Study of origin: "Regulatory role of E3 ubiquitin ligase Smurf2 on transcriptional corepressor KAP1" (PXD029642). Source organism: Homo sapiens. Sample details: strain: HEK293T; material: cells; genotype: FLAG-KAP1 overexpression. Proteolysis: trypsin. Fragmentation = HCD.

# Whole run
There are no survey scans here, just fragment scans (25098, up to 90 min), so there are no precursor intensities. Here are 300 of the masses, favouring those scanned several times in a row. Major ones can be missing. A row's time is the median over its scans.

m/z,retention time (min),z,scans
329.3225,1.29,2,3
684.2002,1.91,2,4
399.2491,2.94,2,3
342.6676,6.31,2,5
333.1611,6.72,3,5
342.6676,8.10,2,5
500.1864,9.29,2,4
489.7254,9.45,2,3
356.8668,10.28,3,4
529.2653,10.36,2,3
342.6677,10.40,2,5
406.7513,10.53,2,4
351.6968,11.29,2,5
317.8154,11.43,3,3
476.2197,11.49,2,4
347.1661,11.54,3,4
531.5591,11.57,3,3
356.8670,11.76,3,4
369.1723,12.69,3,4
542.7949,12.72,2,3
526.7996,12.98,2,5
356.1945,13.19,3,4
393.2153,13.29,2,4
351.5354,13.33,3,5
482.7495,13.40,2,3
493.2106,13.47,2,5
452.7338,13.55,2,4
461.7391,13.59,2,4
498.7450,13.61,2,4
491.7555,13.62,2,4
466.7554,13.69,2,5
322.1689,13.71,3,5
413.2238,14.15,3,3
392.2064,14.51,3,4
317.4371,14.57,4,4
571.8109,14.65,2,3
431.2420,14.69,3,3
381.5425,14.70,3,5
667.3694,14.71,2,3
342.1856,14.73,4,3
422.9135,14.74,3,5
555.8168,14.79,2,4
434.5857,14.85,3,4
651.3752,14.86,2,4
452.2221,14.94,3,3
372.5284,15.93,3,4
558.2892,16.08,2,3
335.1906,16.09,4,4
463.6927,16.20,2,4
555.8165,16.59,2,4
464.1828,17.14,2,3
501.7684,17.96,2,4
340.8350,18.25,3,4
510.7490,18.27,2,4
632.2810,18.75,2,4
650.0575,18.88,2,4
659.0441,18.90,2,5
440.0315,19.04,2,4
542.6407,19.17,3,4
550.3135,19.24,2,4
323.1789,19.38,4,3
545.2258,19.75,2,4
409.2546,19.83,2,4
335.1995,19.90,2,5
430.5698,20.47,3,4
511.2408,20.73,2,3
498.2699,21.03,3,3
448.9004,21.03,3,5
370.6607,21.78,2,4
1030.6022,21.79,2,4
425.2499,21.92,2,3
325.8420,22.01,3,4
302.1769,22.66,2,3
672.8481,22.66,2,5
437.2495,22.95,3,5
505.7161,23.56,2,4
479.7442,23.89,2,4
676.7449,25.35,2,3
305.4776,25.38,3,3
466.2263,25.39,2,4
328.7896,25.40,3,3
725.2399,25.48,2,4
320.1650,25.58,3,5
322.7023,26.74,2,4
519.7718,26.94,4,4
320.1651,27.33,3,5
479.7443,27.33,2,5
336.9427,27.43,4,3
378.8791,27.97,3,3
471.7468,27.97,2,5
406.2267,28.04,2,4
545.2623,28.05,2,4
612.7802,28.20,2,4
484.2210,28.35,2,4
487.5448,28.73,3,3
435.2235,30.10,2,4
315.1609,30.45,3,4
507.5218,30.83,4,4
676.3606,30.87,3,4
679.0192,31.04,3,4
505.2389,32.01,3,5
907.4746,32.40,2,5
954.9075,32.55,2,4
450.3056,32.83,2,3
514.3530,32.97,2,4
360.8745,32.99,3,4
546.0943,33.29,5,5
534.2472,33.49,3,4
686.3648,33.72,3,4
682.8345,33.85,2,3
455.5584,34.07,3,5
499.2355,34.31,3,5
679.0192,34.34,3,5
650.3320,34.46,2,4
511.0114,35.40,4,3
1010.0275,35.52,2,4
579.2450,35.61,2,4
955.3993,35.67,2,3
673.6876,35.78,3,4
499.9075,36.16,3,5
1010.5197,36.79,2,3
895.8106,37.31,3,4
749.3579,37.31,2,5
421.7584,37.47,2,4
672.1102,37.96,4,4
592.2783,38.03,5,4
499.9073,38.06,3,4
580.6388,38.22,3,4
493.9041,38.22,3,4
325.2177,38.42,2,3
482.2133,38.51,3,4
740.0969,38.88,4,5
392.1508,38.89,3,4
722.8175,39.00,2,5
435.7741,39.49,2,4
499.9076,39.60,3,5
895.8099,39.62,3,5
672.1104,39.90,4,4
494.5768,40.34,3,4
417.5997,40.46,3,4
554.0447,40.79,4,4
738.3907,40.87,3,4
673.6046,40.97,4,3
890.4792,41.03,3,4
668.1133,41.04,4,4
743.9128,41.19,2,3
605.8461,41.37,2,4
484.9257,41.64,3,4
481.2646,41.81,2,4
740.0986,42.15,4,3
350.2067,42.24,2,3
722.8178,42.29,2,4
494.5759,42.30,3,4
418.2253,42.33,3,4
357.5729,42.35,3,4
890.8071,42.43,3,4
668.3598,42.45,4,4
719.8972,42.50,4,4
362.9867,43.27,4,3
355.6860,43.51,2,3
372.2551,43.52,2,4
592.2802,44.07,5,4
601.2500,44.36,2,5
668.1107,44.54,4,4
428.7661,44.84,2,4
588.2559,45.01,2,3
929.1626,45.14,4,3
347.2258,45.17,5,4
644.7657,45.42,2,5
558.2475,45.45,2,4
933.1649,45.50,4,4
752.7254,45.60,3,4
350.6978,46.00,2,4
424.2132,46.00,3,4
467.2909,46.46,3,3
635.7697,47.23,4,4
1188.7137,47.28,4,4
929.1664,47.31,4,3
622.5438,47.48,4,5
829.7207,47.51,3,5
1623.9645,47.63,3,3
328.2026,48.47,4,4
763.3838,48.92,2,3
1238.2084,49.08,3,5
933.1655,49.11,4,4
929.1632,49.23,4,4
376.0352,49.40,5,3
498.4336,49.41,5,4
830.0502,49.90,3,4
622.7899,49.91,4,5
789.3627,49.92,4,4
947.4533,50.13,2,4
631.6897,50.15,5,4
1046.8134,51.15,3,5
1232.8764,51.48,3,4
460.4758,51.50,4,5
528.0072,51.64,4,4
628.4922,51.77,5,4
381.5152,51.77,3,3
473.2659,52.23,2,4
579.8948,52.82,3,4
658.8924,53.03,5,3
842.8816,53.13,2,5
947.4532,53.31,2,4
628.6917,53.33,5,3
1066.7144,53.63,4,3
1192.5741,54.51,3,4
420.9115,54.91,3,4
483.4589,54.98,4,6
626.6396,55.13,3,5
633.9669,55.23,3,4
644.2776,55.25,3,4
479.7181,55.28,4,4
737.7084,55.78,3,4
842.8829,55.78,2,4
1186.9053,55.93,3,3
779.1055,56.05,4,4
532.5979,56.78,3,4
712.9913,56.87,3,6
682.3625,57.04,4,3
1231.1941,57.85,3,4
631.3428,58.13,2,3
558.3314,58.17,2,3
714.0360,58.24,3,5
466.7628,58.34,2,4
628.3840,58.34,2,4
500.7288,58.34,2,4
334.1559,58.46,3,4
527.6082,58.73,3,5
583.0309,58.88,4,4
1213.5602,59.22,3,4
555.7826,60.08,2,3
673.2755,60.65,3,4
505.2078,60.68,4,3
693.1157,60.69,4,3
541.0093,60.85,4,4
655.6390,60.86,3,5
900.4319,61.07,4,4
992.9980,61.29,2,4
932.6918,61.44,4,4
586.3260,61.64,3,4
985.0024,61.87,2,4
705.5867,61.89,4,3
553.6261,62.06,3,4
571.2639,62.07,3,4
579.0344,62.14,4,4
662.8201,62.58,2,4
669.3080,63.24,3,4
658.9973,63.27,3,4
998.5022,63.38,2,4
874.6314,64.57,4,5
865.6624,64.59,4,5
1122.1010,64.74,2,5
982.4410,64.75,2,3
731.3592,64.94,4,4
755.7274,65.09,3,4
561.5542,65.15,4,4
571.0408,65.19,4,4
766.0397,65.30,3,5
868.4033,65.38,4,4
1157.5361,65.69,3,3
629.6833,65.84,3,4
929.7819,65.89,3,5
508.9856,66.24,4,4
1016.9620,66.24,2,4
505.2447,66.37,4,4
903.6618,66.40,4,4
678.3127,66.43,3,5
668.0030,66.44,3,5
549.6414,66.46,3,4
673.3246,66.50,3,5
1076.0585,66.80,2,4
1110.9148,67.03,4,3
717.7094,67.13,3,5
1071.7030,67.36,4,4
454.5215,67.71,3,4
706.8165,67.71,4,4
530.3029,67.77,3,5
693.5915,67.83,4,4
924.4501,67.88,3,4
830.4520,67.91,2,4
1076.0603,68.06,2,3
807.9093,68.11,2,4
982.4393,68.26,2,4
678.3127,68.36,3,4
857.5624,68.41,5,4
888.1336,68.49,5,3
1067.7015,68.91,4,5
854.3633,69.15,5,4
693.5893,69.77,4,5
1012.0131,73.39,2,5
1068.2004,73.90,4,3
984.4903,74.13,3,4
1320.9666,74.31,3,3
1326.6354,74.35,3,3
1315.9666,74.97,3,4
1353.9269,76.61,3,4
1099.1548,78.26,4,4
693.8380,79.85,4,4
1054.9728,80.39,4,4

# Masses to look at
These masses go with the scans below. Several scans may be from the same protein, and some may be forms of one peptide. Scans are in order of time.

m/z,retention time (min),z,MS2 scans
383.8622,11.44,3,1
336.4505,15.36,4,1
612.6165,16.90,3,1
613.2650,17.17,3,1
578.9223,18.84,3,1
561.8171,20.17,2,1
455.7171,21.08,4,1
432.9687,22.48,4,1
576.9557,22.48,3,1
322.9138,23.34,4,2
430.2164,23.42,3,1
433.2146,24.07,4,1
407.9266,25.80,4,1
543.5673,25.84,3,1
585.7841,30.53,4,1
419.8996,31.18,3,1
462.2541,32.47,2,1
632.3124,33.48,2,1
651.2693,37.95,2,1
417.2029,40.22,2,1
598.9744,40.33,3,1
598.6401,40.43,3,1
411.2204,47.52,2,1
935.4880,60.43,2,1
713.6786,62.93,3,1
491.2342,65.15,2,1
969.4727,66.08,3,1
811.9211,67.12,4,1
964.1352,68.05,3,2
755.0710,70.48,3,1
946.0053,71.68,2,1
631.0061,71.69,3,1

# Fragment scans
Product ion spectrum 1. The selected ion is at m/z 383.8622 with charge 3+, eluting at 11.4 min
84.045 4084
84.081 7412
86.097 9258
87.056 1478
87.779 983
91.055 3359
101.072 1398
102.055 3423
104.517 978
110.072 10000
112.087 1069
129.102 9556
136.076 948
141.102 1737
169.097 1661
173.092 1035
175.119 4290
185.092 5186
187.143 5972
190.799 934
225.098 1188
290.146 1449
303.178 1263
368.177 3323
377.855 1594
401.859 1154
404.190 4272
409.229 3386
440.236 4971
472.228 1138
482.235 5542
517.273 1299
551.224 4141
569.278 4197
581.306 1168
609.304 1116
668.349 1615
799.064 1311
Assignment: HSSGLVEHQR (90%)
From: Zinc finger protein 485 (ZNF485, Q8NCK3)
Peak assignments: 110.072 -> Imm-H | 86.097 -> Imm-L/I | 482.235 -> b5 | 440.236 -> y3 | 175.119 -> y1 | 569.278 -> y4 | 84.045 -> Imm-E-H2O | 102.055 -> Imm-E | 668.349 -> y5 | 101.072 -> Imm-Q | 303.178 -> y2 | 225.098 -> b2 | 581.306 -> b6 | 112.087 -> Imm-R-NH3

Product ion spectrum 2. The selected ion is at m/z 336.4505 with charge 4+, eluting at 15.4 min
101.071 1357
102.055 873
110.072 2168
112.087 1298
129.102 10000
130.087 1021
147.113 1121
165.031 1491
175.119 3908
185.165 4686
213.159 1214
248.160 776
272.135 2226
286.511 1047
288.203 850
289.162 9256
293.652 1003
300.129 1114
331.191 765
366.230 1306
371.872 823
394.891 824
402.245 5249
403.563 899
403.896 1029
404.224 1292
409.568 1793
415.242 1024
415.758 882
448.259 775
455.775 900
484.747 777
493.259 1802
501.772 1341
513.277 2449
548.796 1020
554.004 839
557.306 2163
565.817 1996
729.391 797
Assignment: VIKDKQTQLNR (99%)
From: RNA-binding protein 10 (RBM10, P98175)
Peak assignments: 289.162 -> y2 | 402.245 -> y3 | 185.165 -> a2 | 175.119 -> y1 | 513.277 -> y4-NH3 | 272.135 -> y2-NH3 | 557.306 -> y9-NH3++ | 565.817 -> y9++ | 493.259 -> y8-NH3++ | 101.071 -> Imm-Q | 501.772 -> y8++ | 112.087 -> Imm-R-NH3 | 213.159 -> b2 | 415.242 -> y10+++

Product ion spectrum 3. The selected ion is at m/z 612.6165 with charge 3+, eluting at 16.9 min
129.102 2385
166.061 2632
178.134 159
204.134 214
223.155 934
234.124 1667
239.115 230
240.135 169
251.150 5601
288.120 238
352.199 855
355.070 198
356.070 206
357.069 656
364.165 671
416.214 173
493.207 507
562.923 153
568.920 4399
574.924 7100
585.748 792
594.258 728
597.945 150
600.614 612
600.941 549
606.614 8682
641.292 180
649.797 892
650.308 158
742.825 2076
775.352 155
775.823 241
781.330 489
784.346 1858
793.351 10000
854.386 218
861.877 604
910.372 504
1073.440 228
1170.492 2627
Assignment: IHTGEKPYEC(cam)KEC(cam)GK (85%)
From: Zinc finger protein 620 (ZNF620, Q6ZNG0) (or a close relative)
Peak assignments: 793.351 -> y13++ | 606.614 -> parent-H2O+++ | 574.924 -> y14+++ | 251.150 -> b2 | 1170.492 -> y9 | 129.102 -> y1-H2O | 742.825 -> y12++ | 784.346 -> y13-H2O++ | 223.155 -> a2 | 649.797 -> y10++ | 352.199 -> b3 | 585.748 -> y9++ | 364.165 -> y3 | 861.877 -> y14++ | 493.207 -> y4 | 910.372 -> y7 | 781.330 -> y6 | 288.120 -> int(TGE) | 239.115 -> int(HT) | 1073.440 -> y8 | 204.134 -> y2 | 641.292 -> y10-NH3++ | 416.214 -> int(TGEK)

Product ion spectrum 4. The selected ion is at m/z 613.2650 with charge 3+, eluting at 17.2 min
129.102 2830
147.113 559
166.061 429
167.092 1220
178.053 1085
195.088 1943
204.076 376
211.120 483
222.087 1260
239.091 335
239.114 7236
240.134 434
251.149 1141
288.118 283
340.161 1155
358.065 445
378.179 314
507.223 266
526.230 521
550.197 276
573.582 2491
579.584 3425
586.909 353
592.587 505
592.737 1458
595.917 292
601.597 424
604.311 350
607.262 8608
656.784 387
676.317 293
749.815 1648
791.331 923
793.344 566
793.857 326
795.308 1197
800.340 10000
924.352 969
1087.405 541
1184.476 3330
Assignment: THTGEKPYEC(cam)QEC(cam)AK (99%)
From: Zinc finger protein 564 (ZNF564, Q8TBZ8)
Peak assignments: 800.340 -> y13++ | 607.262 -> parent-H2O+++ | 239.114 -> b2 | 579.584 -> y14+++ | 1184.476 -> y9 | 129.102 -> y1-H2O | 749.815 -> y12++ | 592.737 -> y9++ | 795.308 -> y6 | 340.161 -> b3 | 924.352 -> y7 | 791.331 -> y13-H2O++ | 147.113 -> y1 | 1087.405 -> y8 | 526.230 -> b5 | 211.120 -> a2 | 656.784 -> y10++ | 378.179 -> y3 | 288.118 -> int(TGE) | 550.197 -> int(PYEC(cam)) | 507.223 -> y4

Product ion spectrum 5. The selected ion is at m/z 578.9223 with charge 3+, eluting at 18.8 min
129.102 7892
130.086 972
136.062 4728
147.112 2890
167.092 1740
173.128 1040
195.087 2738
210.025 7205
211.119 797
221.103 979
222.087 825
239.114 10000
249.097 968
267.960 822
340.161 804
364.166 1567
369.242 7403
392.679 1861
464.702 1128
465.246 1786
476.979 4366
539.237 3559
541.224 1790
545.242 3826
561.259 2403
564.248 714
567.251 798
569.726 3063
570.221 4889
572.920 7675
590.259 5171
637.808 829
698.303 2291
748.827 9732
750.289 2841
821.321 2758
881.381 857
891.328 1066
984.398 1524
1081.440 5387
Assignment: THTGEKPYAC(cam)PEC(cam)GK (99%)
From: Zinc finger protein 564 (ZNF564, Q8TBZ8)
Peak assignments: 239.114 -> b2 | 748.827 -> y13++ | 129.102 -> y1-H2O | 572.920 -> parent-H2O+++ | 1081.440 -> y9 | 590.259 -> y5 | 545.242 -> y14+++ | 147.112 -> y1 | 750.289 -> y6 | 821.321 -> y7 | 698.303 -> y12++ | 541.224 -> y9++ | 364.166 -> y3 | 221.103 -> b2-H2O | 130.086 -> y1-NH3 | 340.161 -> b3 | 211.119 -> a2 | 564.248 -> b10-H2O++

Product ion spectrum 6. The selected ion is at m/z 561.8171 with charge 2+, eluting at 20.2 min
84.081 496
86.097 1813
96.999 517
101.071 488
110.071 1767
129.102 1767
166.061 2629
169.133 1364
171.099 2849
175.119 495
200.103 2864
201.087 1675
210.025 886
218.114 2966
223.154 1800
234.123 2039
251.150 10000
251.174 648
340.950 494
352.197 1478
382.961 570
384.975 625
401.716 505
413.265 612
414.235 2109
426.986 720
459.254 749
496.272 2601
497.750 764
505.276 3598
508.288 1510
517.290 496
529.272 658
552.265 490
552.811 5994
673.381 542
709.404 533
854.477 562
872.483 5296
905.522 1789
Assignment: LHTQKTPVQA (99%)
From: Zinc finger protein 620 (ZNF620, Q6ZNG0)
Peak assignments: 251.150 -> b2 | 552.811 -> parent-H2O++ | 872.483 -> y8 | 505.276 -> y9++ | 218.114 -> y2 | 200.103 -> y2-H2O | 496.272 -> y9-H2O++ | 414.235 -> y4 | 86.097 -> Imm-L/I | 223.154 -> a2 | 905.522 -> b8 | 110.071 -> Imm-H | 201.087 -> y2-NH3 | 508.288 -> b9-H2O++ | 352.197 -> b3 | 459.254 -> int(TQKT) | 854.477 -> y8-H2O | 709.404 -> b6 | 84.081 -> Imm-K-NH3 | 517.290 -> b9++ | 101.071 -> Imm-Q

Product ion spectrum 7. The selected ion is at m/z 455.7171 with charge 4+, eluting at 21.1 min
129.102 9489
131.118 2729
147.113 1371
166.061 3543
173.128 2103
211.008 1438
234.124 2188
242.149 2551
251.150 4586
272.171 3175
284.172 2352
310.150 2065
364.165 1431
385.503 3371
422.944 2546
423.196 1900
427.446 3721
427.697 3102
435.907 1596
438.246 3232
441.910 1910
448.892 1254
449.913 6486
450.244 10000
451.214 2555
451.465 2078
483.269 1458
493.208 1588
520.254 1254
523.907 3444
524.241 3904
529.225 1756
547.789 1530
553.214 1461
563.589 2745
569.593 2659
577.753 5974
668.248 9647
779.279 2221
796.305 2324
Assignment: IHTGEKPFEC(cam)KEC(cam)GK (70%) or LHTGEKPFEC(cam)KEC(cam)GK (15%) or IHTGEKPFKC(cam)EEC(cam)GK (10%)
From: Zinc finger protein 620 (ZNF620, Q6ZNG0) (or a close relative)
Peak assignments (best match): 129.102 -> y1-H2O | 577.753 -> y9++ | 251.150 -> b2 | 524.241 -> y13+++ isotope | 427.446 -> y14++++ | 523.907 -> y13+++ | 385.503 -> y9+++ | 427.697 -> y14++++ isotope | 569.593 -> y14+++ | 451.214 -> parent-H2O++++ | 451.465 -> parent-NH3++++ | 529.225 -> y8++ | 493.208 -> y4 | 364.165 -> y3 | 147.113 -> y1

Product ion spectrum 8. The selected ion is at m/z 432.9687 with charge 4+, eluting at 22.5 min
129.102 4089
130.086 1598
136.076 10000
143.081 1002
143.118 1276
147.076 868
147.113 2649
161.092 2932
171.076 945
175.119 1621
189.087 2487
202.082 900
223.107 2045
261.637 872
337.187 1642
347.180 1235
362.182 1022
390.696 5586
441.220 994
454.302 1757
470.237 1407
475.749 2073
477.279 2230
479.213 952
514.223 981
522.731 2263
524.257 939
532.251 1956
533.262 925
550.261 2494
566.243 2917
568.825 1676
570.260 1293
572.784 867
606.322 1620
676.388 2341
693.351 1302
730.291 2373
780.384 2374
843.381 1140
Assignment: ELHSTPNGLSSESSRK (90%)
From: BTB/POZ domain-containing protein KCTD17 (KCTD17, Q8N5Z5)
Peak assignments: 390.696 -> y7++ | 129.102 -> y1-H2O | 147.113 -> y1 | 550.261 -> b5-H2O | 780.384 -> y7 | 477.279 -> y4 | 475.749 -> y9++ | 606.322 -> y5 | 130.086 -> y1-NH3 | 693.351 -> y6 | 347.180 -> y6++ | 362.182 -> b3-H2O | 524.257 -> y10-NH3++ | 572.784 -> y11-NH3++

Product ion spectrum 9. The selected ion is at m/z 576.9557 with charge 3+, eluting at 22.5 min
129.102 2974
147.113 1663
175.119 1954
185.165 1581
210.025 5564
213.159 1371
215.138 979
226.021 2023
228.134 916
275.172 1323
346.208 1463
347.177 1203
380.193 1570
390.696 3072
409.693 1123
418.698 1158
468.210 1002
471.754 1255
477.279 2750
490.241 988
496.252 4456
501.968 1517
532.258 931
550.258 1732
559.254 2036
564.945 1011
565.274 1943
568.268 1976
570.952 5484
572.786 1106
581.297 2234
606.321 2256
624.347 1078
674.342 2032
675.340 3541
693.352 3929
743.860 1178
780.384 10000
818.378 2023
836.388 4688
The same neutral mass as scan 8, in a different charge state and at about the same time. Recurring here: scan 8's y1, y4, y5, y6, y6++, y7 and y7++.
Assignment: ELHSTPNGLSSESSRK (99%)
From: BTB/POZ domain-containing protein KCTD17 (KCTD17, Q8N5Z5)
Peak assignments: 780.384 -> y7 | 570.952 -> parent-H2O+++ | 836.388 -> b8 | 693.352 -> y6 | 675.340 -> y13++ | 390.696 -> y7++ | 129.102 -> y1-H2O | 477.279 -> y4 | 606.321 -> y5 | 581.297 -> y11++ | 818.378 -> b8-H2O | 568.268 -> b5 | 550.258 -> b5-H2O | 147.113 -> y1 | 380.193 -> b3 | 347.177 -> y6++ | 743.860 -> y14++ | 418.698 -> b8++ | 409.693 -> b8-H2O++ | 572.786 -> y11-NH3++ | 215.138 -> a2

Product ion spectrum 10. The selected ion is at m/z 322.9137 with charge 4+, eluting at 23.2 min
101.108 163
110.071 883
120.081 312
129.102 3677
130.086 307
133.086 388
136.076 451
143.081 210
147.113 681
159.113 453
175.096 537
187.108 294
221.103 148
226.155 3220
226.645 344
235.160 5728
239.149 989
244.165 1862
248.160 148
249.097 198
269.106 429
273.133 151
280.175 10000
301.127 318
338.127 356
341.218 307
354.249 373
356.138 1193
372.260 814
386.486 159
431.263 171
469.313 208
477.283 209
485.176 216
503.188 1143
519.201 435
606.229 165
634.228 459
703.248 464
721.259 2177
Assignment: VSMHYSDPKPK (99%)
From: RNA-binding protein 10 (RBM10, P98175)
Peak assignments: 235.160 -> y4++ | 129.102 -> y1-H2O | 226.155 -> y2-H2O | 244.165 -> y2 | 356.138 -> int(SMH) | 503.188 -> int(HYSD) | 110.071 -> Imm-H | 372.260 -> y3 | 147.113 -> y1 | 159.113 -> a2 | 136.076 -> Imm-Y | 519.201 -> int(SMHY) | 354.249 -> y3-H2O | 338.127 -> int(SMH-H2O) | 226.645 -> y4-NH3++ | 130.086 -> y1-NH3 | 187.108 -> b2 | 469.313 -> y4 | 101.108 -> Imm-K

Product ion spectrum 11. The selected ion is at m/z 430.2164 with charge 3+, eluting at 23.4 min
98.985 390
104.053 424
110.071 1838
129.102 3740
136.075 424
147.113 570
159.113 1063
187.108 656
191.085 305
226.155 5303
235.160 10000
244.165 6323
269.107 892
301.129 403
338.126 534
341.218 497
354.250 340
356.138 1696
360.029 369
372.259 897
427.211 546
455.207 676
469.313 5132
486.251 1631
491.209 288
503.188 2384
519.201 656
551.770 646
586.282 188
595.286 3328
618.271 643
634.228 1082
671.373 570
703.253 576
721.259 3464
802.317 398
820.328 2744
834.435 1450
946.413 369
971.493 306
The same neutral mass as scan 10, in a different charge state and at about the same time. Recurring here: that scan's b2, y1, y2, y3, y4 and y4++.
Assignment: VSMHYSDPKPK (99%)
From: RNA-binding protein 10 (RBM10, P98175)
Peak assignments: 235.160 -> y4++ | 244.165 -> y2 | 226.155 -> y2-H2O | 469.313 -> y4 | 129.102 -> y1-H2O | 595.286 -> y10++ | 820.328 -> b7 | 503.188 -> int(HYSD) | 110.071 -> Imm-H | 356.138 -> int(SMH) | 486.251 -> y8++ | 834.435 -> y7 | 159.113 -> a2 | 372.259 -> y3 | 269.107 -> int(MH) | 455.207 -> b4 | 187.108 -> b2 | 519.201 -> int(SMHY) | 551.770 -> y9++ | 618.271 -> b5 | 147.113 -> y1 | 671.373 -> y6 | 427.211 -> a4 | 338.126 -> int(SMH-H2O) | 136.075 -> Imm-Y | 104.053 -> Imm-M | 301.129 -> int(HY) | 802.317 -> b7-H2O | 354.250 -> y3-H2O | 971.493 -> y8 | 586.282 -> y10-H2O++

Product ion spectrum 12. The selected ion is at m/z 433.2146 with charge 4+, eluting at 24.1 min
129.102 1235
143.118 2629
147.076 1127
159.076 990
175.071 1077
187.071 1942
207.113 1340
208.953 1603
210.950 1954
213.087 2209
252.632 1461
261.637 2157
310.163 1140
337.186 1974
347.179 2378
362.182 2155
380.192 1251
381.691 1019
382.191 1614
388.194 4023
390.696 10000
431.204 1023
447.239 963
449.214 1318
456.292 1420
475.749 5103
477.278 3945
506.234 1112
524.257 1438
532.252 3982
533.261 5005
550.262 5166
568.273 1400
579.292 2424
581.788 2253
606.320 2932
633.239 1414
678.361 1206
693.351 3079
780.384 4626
Compared with scan 8, the neutral mass is about 0.98 Da heavier. The peaks in common include scan 8's y4, y5, y6, y6++, y7, y7++ and y9++.
Assignment: ELHSTPN(deam)GLSSESSRK (99%)
From: BTB/POZ domain-containing protein KCTD17 (KCTD17, Q8N5Z5)
Peak assignments: 390.696 -> y7++ | 550.262 -> b5-H2O | 475.749 -> y9++ | 533.261 -> y10++ | 780.384 -> y7 | 388.194 -> y11+++ | 477.278 -> y4 | 693.351 -> y6 | 606.320 -> y5 | 347.179 -> y6++ | 581.788 -> y11++ | 213.087 -> int(PN(deam)) | 362.182 -> b3-H2O | 524.257 -> y10-H2O++ | 568.273 -> b5 | 449.214 -> b4-H2O | 380.192 -> b3 | 129.102 -> y1-H2O | 147.076 -> int(SS-CO) | 175.071 -> int(SS) | 381.691 -> y7-H2O++ | 447.239 -> y8++

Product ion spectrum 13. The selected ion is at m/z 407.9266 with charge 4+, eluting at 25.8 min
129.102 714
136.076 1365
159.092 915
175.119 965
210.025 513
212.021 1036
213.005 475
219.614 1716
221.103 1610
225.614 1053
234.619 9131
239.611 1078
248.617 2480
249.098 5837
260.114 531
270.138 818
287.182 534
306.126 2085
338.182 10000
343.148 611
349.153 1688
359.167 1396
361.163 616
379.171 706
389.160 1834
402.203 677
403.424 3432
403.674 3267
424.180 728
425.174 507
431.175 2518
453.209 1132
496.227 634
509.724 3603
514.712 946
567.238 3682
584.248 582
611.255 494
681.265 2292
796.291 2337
Assignment: SRDHDYRDMDYR (99%)
From: RNA-binding protein 10 (RBM10, P98175)
Peak assignments: 338.182 -> y2 | 567.238 -> y8++ | 509.724 -> y7++ | 403.424 -> parent-H2O++++ | 403.674 -> parent-NH3++++ | 431.175 -> b10+++ | 248.617 -> b4++ | 681.265 -> y5-H2O | 306.126 -> b5++ | 349.153 -> b8+++ | 359.167 -> b3 | 136.076 -> Imm-Y | 453.209 -> y3 | 239.611 -> b4-H2O++ | 175.119 -> y1 | 514.712 -> b8-NH3++ | 424.180 -> y9+++ | 496.227 -> b4 | 584.248 -> y4 | 611.255 -> b5

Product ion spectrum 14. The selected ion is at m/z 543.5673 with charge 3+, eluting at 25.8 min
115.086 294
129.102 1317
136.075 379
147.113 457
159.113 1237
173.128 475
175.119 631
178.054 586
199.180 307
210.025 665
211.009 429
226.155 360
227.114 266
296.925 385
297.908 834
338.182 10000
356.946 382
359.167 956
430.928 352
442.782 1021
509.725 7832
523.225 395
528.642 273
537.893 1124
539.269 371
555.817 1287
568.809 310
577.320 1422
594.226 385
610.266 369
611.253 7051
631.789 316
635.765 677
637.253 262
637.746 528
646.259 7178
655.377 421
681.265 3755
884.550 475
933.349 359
The same neutral mass as scan 13, in a different charge state and at about the same time. The peaks in common include scan 13's b3, b5, y1, y2 and y7++.
Assignment: SRDHDYRDMDYR (90%)
From: RNA-binding protein 10 (RBM10, P98175)
Peak assignments: 338.182 -> y2 | 509.725 -> y7++ | 646.259 -> b10++ | 611.253 -> b5 | 681.265 -> y5-H2O | 537.893 -> parent-NH3+++ | 359.167 -> b3 | 635.765 -> y9++ | 175.119 -> y1 | 637.746 -> b10-NH3++ | 523.225 -> b8++ | 594.226 -> b5-NH3 | 136.075 -> Imm-Y | 227.114 -> b2-NH3 | 637.253 -> b10-H2O++

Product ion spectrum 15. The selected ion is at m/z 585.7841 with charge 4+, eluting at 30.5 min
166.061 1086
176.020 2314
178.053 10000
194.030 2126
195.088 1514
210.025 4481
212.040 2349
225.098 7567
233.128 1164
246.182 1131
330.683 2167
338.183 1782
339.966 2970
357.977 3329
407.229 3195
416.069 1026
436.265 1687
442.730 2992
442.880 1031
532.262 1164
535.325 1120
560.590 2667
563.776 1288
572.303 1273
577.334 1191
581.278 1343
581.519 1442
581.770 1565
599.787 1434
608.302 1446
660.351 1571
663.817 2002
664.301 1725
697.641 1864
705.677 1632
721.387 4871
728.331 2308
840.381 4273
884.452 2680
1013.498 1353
Assignment: SHLGHKPYDYQEYGEKPYK as its M+1 isotope (99%)
From: Zinc finger protein 564 (ZNF564, Q8TBZ8)
Peak assignments: 225.098 -> b2 | 721.387 -> y6 | 840.381 -> y13++ | 407.229 -> y3 | 442.730 -> y7++ | 884.452 -> y7 | 560.590 -> y13+++ | 728.331 -> b12++ | 330.683 -> b6++ | 663.817 -> b11++ | 338.183 -> b3 | 436.265 -> int(LGHK) | 705.677 -> y17+++ | 660.351 -> b6 | 195.088 -> int(GH) | 599.787 -> b10++ | 1013.498 -> y8 | 581.278 -> parent-NH3++++ | 563.776 -> y18++++ | 532.262 -> b5 | 535.325 -> y4 | 442.880 -> b11+++

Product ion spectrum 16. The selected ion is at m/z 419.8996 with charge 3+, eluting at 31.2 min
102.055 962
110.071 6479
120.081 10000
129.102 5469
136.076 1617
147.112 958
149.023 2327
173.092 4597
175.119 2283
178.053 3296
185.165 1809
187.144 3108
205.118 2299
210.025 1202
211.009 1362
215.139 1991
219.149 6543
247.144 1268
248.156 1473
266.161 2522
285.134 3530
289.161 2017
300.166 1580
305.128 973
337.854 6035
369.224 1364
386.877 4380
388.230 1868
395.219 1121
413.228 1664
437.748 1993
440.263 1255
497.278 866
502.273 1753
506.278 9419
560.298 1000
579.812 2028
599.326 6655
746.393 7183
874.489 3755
Assignment: VFHKFPNVNR (99%)
From: Zinc finger protein 92 (ZNF92, Q03936)
Peak assignments: 120.081 -> Imm-F | 506.278 -> y8++ | 746.393 -> y6 | 599.326 -> y5 | 219.149 -> a2 | 110.071 -> Imm-H | 337.854 -> y8+++ | 386.877 -> y9+++ | 874.489 -> y7 | 285.134 -> int(FH) | 266.161 -> int(HK) | 175.119 -> y1 | 579.812 -> y9++ | 289.161 -> y2 | 437.748 -> y7++ | 388.230 -> y3 | 502.273 -> y4 | 413.228 -> int(FHK) | 300.166 -> y5++ | 247.144 -> b2 | 560.298 -> int(FHKF)

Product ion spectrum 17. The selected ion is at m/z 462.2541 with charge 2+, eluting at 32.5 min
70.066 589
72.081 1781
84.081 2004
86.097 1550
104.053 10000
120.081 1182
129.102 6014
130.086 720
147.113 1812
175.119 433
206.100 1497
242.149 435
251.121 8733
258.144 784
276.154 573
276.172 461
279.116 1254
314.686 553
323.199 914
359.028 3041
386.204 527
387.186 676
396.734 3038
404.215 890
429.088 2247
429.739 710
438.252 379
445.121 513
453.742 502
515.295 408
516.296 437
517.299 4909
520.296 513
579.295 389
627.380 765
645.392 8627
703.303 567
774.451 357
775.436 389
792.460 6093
Assignment: MFLKQEK (98%)
From: DNA mismatch repair protein Mlh3 (MLH3, Q9UHC1)
Peak assignments: 104.053 -> Imm-M | 251.121 -> a2 | 645.392 -> y5 | 792.460 -> y6 | 129.102 -> y1-H2O | 396.734 -> y6++ | 84.081 -> Imm-K-NH3 | 147.113 -> y1 | 86.097 -> Imm-L/I | 279.116 -> b2 | 120.081 -> Imm-F | 323.199 -> y5++ | 404.215 -> y3 | 258.144 -> y2-H2O | 627.380 -> y5-H2O | 130.086 -> y1-NH3 | 387.186 -> y3-NH3 | 276.154 -> y2 | 314.686 -> y5-NH3++ | 386.204 -> y3-H2O | 520.296 -> b4 | 453.742 -> parent-NH3++ | 775.436 -> y6-NH3 | 774.451 -> y6-H2O

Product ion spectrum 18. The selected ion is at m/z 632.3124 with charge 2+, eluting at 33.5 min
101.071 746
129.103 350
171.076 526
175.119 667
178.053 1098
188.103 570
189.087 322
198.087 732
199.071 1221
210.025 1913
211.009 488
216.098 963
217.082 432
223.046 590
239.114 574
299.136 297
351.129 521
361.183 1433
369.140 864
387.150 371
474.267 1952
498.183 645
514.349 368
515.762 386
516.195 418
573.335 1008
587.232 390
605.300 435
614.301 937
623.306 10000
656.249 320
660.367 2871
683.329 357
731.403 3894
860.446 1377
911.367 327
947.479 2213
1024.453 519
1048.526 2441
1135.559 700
Assignment: QSTSEASVLGER (99%)
From: Zinc finger protein 485 (ZNF485, Q8NCK3)
Peak assignments: 623.306 -> parent-H2O++ | 731.403 -> y7 | 660.367 -> y6 | 1048.526 -> y10 | 947.479 -> y9 | 474.267 -> y4 | 361.183 -> y3 | 860.446 -> y8 | 199.071 -> b2-NH3 | 573.335 -> y5 | 216.098 -> b2 | 101.071 -> a1 | 198.087 -> b2-H2O | 1135.559 -> y11 | 175.119 -> y1 | 188.103 -> a2 | 171.076 -> int(ST-H2O) | 217.082 -> int(SE) | 516.195 -> b5-NH3 | 587.232 -> b6-NH3 | 515.762 -> y10-H2O++ | 387.150 -> b4-NH3 | 189.087 -> int(ST) | 299.136 -> b3-H2O

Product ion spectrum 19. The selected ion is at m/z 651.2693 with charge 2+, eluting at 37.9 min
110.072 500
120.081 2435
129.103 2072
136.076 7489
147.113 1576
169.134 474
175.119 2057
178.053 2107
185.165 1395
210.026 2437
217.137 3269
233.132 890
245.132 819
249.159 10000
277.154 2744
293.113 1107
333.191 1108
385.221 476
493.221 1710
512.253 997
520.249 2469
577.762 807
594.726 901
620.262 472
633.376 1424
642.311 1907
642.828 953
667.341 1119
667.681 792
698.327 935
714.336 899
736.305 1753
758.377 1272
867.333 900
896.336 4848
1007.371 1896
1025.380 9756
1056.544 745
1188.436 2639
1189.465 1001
Assignment: LYEC(cam)NEC(cam)WK (99%)
From: Zinc finger protein 620 (ZNF620, Q6ZNG0)
Peak assignments: 249.159 -> a2 | 1025.380 -> y7 | 136.076 -> Imm-Y | 896.336 -> y6 | 277.154 -> b2 | 1188.436 -> y8 | 129.103 -> y1-H2O | 1007.371 -> y7-H2O | 736.305 -> y5 | 493.221 -> y3 | 147.113 -> y1 | 333.191 -> y2 | 293.113 -> int(YE) | 594.726 -> y8++

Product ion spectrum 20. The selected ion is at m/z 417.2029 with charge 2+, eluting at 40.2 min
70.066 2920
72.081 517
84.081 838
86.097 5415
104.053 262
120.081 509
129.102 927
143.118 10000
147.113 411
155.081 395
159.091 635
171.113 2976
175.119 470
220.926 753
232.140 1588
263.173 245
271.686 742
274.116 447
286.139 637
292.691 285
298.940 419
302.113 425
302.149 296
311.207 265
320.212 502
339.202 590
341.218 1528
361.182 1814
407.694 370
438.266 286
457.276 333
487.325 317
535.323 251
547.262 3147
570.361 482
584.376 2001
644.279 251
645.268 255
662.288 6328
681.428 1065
Assignment: GLDWEGR as its M+1 isotope (98%)
From: Zinc finger protein 485 (ZNF485, Q8NCK3)
Peak assignments: 143.118 -> a2 | 662.288 -> y5 | 86.097 -> Imm-L/I | 547.262 -> y4 | 171.113 -> b2 | 361.182 -> y3 | 232.140 -> y2 | 286.139 -> b3 | 159.091 -> Imm-W | 175.119 -> y1 | 274.116 -> int(DW-CO) | 302.113 -> int(DW) | 407.694 -> parent-H2O++ | 645.268 -> y5-NH3 | 644.279 -> y5-H2O

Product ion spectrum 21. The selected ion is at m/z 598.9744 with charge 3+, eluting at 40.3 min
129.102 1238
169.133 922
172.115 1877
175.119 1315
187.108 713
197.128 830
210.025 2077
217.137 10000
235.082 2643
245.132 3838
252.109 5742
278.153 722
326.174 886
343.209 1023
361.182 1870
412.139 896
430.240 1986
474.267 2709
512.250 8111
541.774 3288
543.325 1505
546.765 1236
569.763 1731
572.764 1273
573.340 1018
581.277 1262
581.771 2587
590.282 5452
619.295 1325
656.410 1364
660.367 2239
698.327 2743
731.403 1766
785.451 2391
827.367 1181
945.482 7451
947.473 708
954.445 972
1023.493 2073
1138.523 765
Assignment: MSALKQSTSEASVLGER as its M+1 isotope (90%)
From: Zinc finger protein 485 (ZNF485, Q8NCK3)
Peak assignments: 474.267 -> y4 | 660.367 -> y6 | 361.182 -> y3 | 731.403 -> y7 | 175.119 -> y1 | 573.340 -> y5 | 947.473 -> y9

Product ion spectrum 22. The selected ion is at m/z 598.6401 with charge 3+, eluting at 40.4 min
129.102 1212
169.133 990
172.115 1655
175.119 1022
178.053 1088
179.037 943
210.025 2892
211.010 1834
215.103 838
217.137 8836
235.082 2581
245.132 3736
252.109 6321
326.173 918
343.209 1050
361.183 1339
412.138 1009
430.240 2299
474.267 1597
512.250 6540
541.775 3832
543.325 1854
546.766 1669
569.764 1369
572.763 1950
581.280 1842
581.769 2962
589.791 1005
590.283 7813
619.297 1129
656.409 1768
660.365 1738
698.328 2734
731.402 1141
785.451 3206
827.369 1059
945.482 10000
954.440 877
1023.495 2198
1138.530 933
Compared with scan 18, the neutral mass is about 530.29 Da heavier. Shared peaks include that scan's y1, y3, y4, y6 and y7.
Assignment: MSALKQSTSEASVLGER (90%)
From: Zinc finger protein 485 (ZNF485, Q8NCK3)
Peak assignments: 660.365 -> y6 | 474.267 -> y4 | 361.183 -> y3 | 731.402 -> y7 | 175.119 -> y1

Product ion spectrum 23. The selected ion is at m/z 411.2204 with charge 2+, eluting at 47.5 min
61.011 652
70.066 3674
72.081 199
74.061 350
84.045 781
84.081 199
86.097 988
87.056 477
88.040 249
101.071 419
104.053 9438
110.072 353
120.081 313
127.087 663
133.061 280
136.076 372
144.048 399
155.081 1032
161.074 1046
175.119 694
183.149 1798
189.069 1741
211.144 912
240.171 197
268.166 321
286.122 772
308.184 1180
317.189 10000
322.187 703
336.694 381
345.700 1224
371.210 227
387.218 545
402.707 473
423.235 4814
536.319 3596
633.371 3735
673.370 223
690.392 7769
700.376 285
Assignment: MGPLTFR (99%)
From: Zinc finger protein 92 (ZNF92, Q03936) (or a close relative)
Peak assignments: 317.189 -> y5++ | 104.053 -> Imm-M | 690.392 -> y6 | 423.235 -> y3 | 633.371 -> y5 | 70.066 -> Imm-P | 536.319 -> y4 | 183.149 -> int(PL-CO) | 189.069 -> b2 | 345.700 -> y6++ | 308.184 -> y5-H2O++ | 161.074 -> a2 | 155.081 -> int(GP) | 86.097 -> Imm-L/I | 211.144 -> int(PL) | 286.122 -> b3 | 322.187 -> y2 | 175.119 -> y1 | 127.087 -> int(GP-CO) | 402.707 -> parent-NH3++ | 336.694 -> y6-H2O++ | 74.061 -> Imm-T | 268.166 -> int(GPL) | 120.081 -> Imm-F | 673.370 -> y6-NH3

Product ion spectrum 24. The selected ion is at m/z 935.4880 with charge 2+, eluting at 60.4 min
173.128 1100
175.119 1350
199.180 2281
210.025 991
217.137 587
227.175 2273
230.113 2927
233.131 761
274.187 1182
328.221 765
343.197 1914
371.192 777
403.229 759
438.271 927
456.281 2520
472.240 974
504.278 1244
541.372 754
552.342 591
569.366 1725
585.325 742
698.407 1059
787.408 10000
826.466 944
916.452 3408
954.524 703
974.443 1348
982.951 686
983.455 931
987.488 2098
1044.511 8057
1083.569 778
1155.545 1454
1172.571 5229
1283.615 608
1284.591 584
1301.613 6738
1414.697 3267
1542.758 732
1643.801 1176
Assignment: LITQLEQGAEPWTEVR (99%)
From: Zinc finger protein 485 (ZNF485, Q8NCK3)
Peak assignments: 787.408 -> y6 | 1044.511 -> y9 | 1301.613 -> y11 | 1172.571 -> y10 | 916.452 -> y7 | 1414.697 -> y12 | 230.113 -> int(TQ) | 456.281 -> b4 | 199.180 -> a2 | 227.175 -> b2 | 987.488 -> y8 | 343.197 -> int(ITQ) | 569.366 -> b5 | 1155.545 -> y10-NH3 | 175.119 -> y1 | 504.278 -> y4 | 274.187 -> y2 | 1643.801 -> y14 | 698.407 -> b6 | 472.240 -> int(TQLE) | 826.466 -> b7 | 438.271 -> b4-H2O | 1083.569 -> b10 | 371.192 -> int(QLE) | 328.221 -> b3 | 403.229 -> y3 | 541.372 -> a5 | 1542.758 -> y13 | 954.524 -> b9 | 552.342 -> b5-NH3 | 1284.591 -> y11-NH3

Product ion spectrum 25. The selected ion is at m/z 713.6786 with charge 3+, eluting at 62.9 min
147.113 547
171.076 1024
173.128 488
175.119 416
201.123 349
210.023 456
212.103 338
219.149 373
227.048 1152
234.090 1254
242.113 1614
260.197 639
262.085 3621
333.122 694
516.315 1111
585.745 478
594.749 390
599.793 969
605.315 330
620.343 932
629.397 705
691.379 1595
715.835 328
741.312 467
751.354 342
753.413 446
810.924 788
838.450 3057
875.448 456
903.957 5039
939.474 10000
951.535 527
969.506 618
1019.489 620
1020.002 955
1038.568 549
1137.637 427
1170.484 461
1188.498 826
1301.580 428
Assignment: TC(cam)AGEDRPDVSIFASC(cam)ILK (99%)
From: Isoform 3 of KRAB domain-containing protein 4 (KRBOX4, Q5JUW0-3)
Peak assignments: 939.474 -> y17++ | 903.957 -> y16++ | 262.085 -> b2 | 838.450 -> y7 | 691.379 -> y6 | 234.090 -> a2 | 620.343 -> y5 | 1188.498 -> b11 | 810.924 -> y14++ | 333.122 -> b3 | 260.197 -> y2 | 1019.489 -> y18++ | 1038.568 -> y9 | 147.113 -> y1 | 951.535 -> y8 | 173.128 -> int(SI-CO) | 585.745 -> b11-H2O++ | 1170.484 -> b11-H2O | 875.448 -> y15++ | 753.413 -> y13++ | 1301.580 -> b12 | 1137.637 -> y10 | 594.749 -> b11++ | 201.123 -> int(SI)

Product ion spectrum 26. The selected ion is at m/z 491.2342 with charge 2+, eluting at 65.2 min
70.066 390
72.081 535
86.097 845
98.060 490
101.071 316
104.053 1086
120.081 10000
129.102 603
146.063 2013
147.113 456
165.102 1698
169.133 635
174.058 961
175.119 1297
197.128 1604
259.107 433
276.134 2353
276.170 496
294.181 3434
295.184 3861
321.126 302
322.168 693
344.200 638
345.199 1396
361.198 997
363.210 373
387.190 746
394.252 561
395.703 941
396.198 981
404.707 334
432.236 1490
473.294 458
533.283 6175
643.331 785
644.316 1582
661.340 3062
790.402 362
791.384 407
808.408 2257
Assignment: (ac)-MFQTAWR (99%)
From: Zinc finger protein 620 (ZNF620, Q6ZNG0)
Peak assignments: 120.081 -> Imm-F | 533.283 -> y4 | 661.340 -> y5 | 276.134 -> int(FQ) | 808.408 -> y6 | 146.063 -> a1 | 644.316 -> y5-NH3 | 432.236 -> y3 | 175.119 -> y1 | 104.053 -> Imm-M | 361.198 -> y2 | 396.198 -> y6-NH3++ | 174.058 -> b1 | 395.703 -> y6-H2O++ | 643.331 -> y5-H2O | 322.168 -> y5-H2O++ | 791.384 -> y6-NH3 | 790.402 -> y6-H2O | 404.707 -> y6++ | 101.071 -> Imm-Q | 321.126 -> b2

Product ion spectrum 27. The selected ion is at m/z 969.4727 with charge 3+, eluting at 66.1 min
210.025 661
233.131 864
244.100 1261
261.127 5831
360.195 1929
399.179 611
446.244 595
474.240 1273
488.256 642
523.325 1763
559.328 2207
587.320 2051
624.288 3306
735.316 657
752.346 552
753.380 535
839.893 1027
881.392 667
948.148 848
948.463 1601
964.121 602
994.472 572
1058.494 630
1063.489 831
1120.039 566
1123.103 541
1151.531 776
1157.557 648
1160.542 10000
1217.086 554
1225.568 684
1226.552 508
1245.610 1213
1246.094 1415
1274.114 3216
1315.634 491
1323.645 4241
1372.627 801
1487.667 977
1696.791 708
Assignment: LM(ox)VGGLPGNVSQHLDFGSSLEQPQGHW (99%)
From: Zinc finger protein 620 (ZNF620, Q6ZNG0)
Peak assignments: 1160.542 -> y21++ | 261.127 -> b2 | 1323.645 -> y25++ | 624.288 -> y5 | 1274.114 -> y24++ | 559.328 -> a6 | 587.320 -> b6 | 360.195 -> b3 | 523.325 -> b6-CH4SO | 948.463 -> b19-NH3++ | 1246.094 -> b24-NH3++ | 474.240 -> b5 | 1245.610 -> y23++ | 1487.667 -> y13 | 233.131 -> a2 | 1063.489 -> y9-H2O | 1372.627 -> y12 | 1151.531 -> y10-NH3 | 1225.568 -> y11 | 881.392 -> y7 | 735.316 -> y6-NH3 | 399.179 -> y3 | 446.244 -> a5 | 994.472 -> y8 | 1217.086 -> y22++ | 752.346 -> y6

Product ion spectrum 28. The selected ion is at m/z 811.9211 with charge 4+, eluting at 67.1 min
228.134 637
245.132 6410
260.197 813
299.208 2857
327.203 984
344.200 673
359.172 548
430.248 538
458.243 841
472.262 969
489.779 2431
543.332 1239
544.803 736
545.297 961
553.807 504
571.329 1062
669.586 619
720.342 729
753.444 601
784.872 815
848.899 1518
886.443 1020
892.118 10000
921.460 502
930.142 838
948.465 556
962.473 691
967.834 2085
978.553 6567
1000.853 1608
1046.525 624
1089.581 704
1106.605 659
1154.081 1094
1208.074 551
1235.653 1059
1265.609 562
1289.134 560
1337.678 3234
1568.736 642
Assignment: LMVGGLPGNVSQHLDFGSSLEQPQGHWIIK (90%)
From: Zinc finger protein 620 (ZNF620, Q6ZNG0)
Peak assignments: 892.118 -> y24+++ | 978.553 -> y8 | 245.132 -> b2 | 1337.678 -> y24++ | 489.779 -> y8++ | 967.834 -> y27+++ | 1000.853 -> y28+++ | 543.332 -> a6 | 1154.081 -> y20++ | 571.329 -> b6 | 1235.653 -> y10 | 327.203 -> int(VGGL) | 545.297 -> y9-NH3++ | 458.243 -> b5 | 260.197 -> y2 | 1089.581 -> y9-NH3 | 344.200 -> b3 | 1106.605 -> y9 | 228.134 -> int(GGL) | 1046.525 -> y18++ | 753.444 -> y6 | 1289.134 -> y23++ | 430.248 -> a5 | 553.807 -> y9++ | 921.460 -> y16++

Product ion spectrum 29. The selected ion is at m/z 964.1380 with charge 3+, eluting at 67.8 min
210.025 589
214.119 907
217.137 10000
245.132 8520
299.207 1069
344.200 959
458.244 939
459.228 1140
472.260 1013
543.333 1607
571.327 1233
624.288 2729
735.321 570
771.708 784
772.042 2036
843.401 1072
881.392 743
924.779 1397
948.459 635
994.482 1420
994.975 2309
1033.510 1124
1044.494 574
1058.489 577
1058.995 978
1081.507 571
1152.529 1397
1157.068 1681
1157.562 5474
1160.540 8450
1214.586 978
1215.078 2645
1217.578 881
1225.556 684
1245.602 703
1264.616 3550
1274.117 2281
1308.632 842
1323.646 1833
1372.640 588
Relative to scan 27, this peptide measures about 16.00 Da lighter. The peaks in common include that scan's y7, y8, y11, y12, y21++, y23++, y24++ and y25++. Moved by the same mass: that scan's b3 to 344.200, b5 to 458.244, b6 to 571.327.
Assignment: LMVGGLPGNVSQHLDFGSSLEQPQGHW (90%)
From: Zinc finger protein 620 (ZNF620, Q6ZNG0)
Peak assignments: 217.137 -> a2 | 245.132 -> b2 | 1160.540 -> y21++ | 624.288 -> y5 | 1274.117 -> y24++ | 1323.646 -> y25++ | 543.333 -> a6 | 994.482 -> y8 | 571.327 -> b6 | 344.200 -> b3 | 458.244 -> b5 | 214.119 -> int(NV) | 881.392 -> y7 | 1245.602 -> y23++ | 1225.556 -> y11 | 1372.640 -> y12 | 1081.507 -> y9 | 735.321 -> y6-NH3

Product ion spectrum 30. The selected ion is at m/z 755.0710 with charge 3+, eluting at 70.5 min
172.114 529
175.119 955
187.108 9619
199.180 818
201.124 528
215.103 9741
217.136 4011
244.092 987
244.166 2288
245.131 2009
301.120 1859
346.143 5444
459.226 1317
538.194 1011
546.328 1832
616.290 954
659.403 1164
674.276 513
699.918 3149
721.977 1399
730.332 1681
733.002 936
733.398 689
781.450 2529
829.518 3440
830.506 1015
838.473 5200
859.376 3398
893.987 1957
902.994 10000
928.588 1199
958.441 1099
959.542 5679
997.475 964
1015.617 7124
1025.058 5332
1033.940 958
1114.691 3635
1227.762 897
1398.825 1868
Assignment: DVMLENYGNLVSVGLLSSKPK (99%)
From: Zinc finger protein 485 (ZNF485, Q8NCK3)
Peak assignments: 902.994 -> y17++ | 215.103 -> b2 | 187.108 -> a2 | 1015.617 -> y10 | 959.542 -> y18++ | 346.143 -> b3 | 1025.058 -> y19++ | 838.473 -> y16++ | 217.136 -> int(ML-CO) | 1114.691 -> y11 | 829.518 -> y8 | 699.918 -> y14++ | 781.450 -> y15++ | 244.166 -> y2 | 245.131 -> int(ML) | 893.987 -> y17-H2O++ | 1398.825 -> y14 | 546.328 -> y5 | 459.226 -> b4 | 928.588 -> y9 | 659.403 -> y6 | 244.092 -> int(EN) | 1227.762 -> y12 | 201.124 -> int(LS)

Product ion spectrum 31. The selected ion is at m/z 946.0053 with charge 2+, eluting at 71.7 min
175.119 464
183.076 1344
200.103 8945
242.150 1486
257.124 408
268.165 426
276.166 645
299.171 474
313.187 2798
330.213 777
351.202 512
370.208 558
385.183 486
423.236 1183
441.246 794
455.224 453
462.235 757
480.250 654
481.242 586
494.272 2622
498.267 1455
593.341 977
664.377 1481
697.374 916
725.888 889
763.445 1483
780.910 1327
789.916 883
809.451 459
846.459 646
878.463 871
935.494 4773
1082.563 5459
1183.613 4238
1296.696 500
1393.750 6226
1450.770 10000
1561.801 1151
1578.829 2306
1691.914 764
Assignment: AQIQGPLTFGDVAVAFTR (99%)
From: Zinc finger protein 485 (ZNF485, Q8NCK3)
Peak assignments: 1450.770 -> y14 | 200.103 -> b2 | 1393.750 -> y13 | 1082.563 -> y10 | 935.494 -> y9 | 1183.613 -> y11 | 313.187 -> b3 | 494.272 -> y4 | 1578.829 -> y15 | 242.150 -> int(QI) | 763.445 -> y7 | 664.377 -> y6 | 498.267 -> b5 | 183.076 -> b2-NH3 | 780.910 -> y15-H2O++ | 423.236 -> y3 | 1561.801 -> y15-NH3 | 593.341 -> y5 | 697.374 -> y13++ | 725.888 -> y14++ | 789.916 -> y15++ | 441.246 -> b4 | 1691.914 -> y16 | 846.459 -> y16++ | 276.166 -> y2 | 481.242 -> b5-NH3 | 370.208 -> int(QIQ) | 1296.696 -> y12 | 299.171 -> int(IQG) | 175.119 -> y1 | 809.451 -> b8 | 268.165 -> int(GPL)

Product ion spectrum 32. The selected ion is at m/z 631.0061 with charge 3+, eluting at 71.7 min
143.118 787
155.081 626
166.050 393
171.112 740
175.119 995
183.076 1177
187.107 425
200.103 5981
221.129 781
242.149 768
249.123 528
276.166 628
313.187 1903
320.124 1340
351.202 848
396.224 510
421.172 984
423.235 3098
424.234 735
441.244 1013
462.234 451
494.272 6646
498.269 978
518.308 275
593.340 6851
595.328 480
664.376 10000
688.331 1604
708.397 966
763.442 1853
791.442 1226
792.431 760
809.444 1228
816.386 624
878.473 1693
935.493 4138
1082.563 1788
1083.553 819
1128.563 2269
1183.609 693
Same neutral mass as scan 31, at another charge and at about the same time. The peaks in common include scan 31's y3, y4, y5, y6, y7, y9, y10 and y11.
Assignment: AQIQGPLTFGDVAVAFTR (99%)
From: Zinc finger protein 485 (ZNF485, Q8NCK3)
Peak assignments: 664.376 -> y6 | 593.340 -> y5 | 494.272 -> y4 | 200.103 -> b2 | 935.493 -> y9 | 423.235 -> y3 | 1128.563 -> b11 | 313.187 -> b3 | 763.442 -> y7 | 1082.563 -> y10 | 878.473 -> y8 | 320.124 -> int(FGD) | 809.444 -> b8 | 791.442 -> b8-H2O | 183.076 -> b2-NH3 | 441.244 -> b4 | 175.119 -> y1 | 421.172 -> int(TFGD) | 498.269 -> b5 | 708.397 -> b7 | 143.118 -> int(VA-CO) | 221.129 -> int(TF-CO) | 242.149 -> int(QI) | 792.431 -> b8-NH3 | 171.112 -> int(VA) | 1183.609 -> y11 | 276.166 -> y2 | 155.081 -> int(GP) | 249.123 -> int(TF) | 396.224 -> int(IQGP)

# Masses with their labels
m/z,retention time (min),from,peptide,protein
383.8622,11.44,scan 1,HSSGLVEHQR,ZNF485
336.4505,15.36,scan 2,VIKDKQTQLNR,RBM10
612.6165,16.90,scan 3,IHTGEKPYEC(cam)KEC(cam)GK,ZNF620 (or a close relative)
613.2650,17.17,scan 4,THTGEKPYEC(cam)QEC(cam)AK,ZNF564
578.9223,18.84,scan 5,THTGEKPYAC(cam)PEC(cam)GK,ZNF564
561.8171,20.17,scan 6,LHTQKTPVQA,ZNF620
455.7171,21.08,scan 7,IHTGEKPFEC(cam)KEC(cam)GK (I or L uncertain),ZNF620 (or a close relative)
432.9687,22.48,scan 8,ELHSTPNGLSSESSRK,KCTD17
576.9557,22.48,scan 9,ELHSTPNGLSSESSRK,KCTD17
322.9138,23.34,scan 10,VSMHYSDPKPK,RBM10
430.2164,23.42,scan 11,VSMHYSDPKPK,RBM10
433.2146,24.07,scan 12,ELHSTPN(deam)GLSSESSRK,KCTD17
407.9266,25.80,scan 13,SRDHDYRDMDYR,RBM10
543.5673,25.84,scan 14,SRDHDYRDMDYR,RBM10
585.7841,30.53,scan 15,SHLGHKPYDYQEYGEKPYK as its M+1 isotope,ZNF564
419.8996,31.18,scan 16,VFHKFPNVNR,ZNF92
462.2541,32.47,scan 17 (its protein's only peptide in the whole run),MFLKQEK,MLH3 (rests on one peptide)
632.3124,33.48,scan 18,QSTSEASVLGER,ZNF485
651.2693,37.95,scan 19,LYEC(cam)NEC(cam)WK,ZNF620
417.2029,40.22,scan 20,GLDWEGR as its M+1 isotope,ZNF485
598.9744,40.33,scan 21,MSALKQSTSEASVLGER as its M+1 isotope,ZNF485
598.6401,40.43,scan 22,MSALKQSTSEASVLGER,ZNF485
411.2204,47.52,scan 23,MGPLTFR,ZNF92 (or a close relative)
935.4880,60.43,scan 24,LITQLEQGAEPWTEVR,ZNF485
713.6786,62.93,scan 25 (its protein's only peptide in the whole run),TC(cam)AGEDRPDVSIFASC(cam)ILK,KRBOX4 (rests on one peptide)
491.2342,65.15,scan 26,(ac)-MFQTAWR,ZNF620
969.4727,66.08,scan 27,LM(ox)VGGLPGNVSQHLDFGSSLEQPQGHW,ZNF620
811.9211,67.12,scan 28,LMVGGLPGNVSQHLDFGSSLEQPQGHWIIK,ZNF620
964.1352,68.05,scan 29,LMVGGLPGNVSQHLDFGSSLEQPQGHW,ZNF620
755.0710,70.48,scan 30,DVMLENYGNLVSVGLLSSKPK,ZNF485
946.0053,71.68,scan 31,AQIQGPLTFGDVAVAFTR,ZNF485
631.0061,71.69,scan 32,AQIQGPLTFGDVAVAFTR,ZNF485

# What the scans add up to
- Scans 1, 18, 20, 21, 22, 24, 30, 31 and 32: 7 peptides of Zinc finger protein 485 (ZNF485, Q8NCK3). These scans cover residues 5-22, 38-74, 92-108, 117-123 and 393-402 of its 441 residues.
- Scans 2, 10, 11, 13 and 14: 3 peptides of RNA-binding protein 10 (RBM10, P98175). These scans cover residues 31-42, 202-212 and 333-343 of its 930 residues.
- Scans 3, 6, 7, 19, 26, 27, 28 and 29: 7 peptides of Zinc finger protein 620 (ZNF620, Q6ZNG0). These scans cover residues 1-7, 114-143, 273-287, 307-315, 357-371 and 413-422 of its 422 residues. 2 of the peptides could also come from a close relative.
- Scans 4, 5 and 15: 3 peptides of Zinc finger protein 564 (ZNF564, Q8TBZ8). These scans cover residues 124-142, 162-176 and 218-232 of its 553 residues.
- Scans 16 and 23: 2 peptides of Zinc finger protein 92 (ZNF92, Q03936). These scans cover residues 1-7 and 153-162 of its 586 residues. 1 of the peptides could also come from a close relative.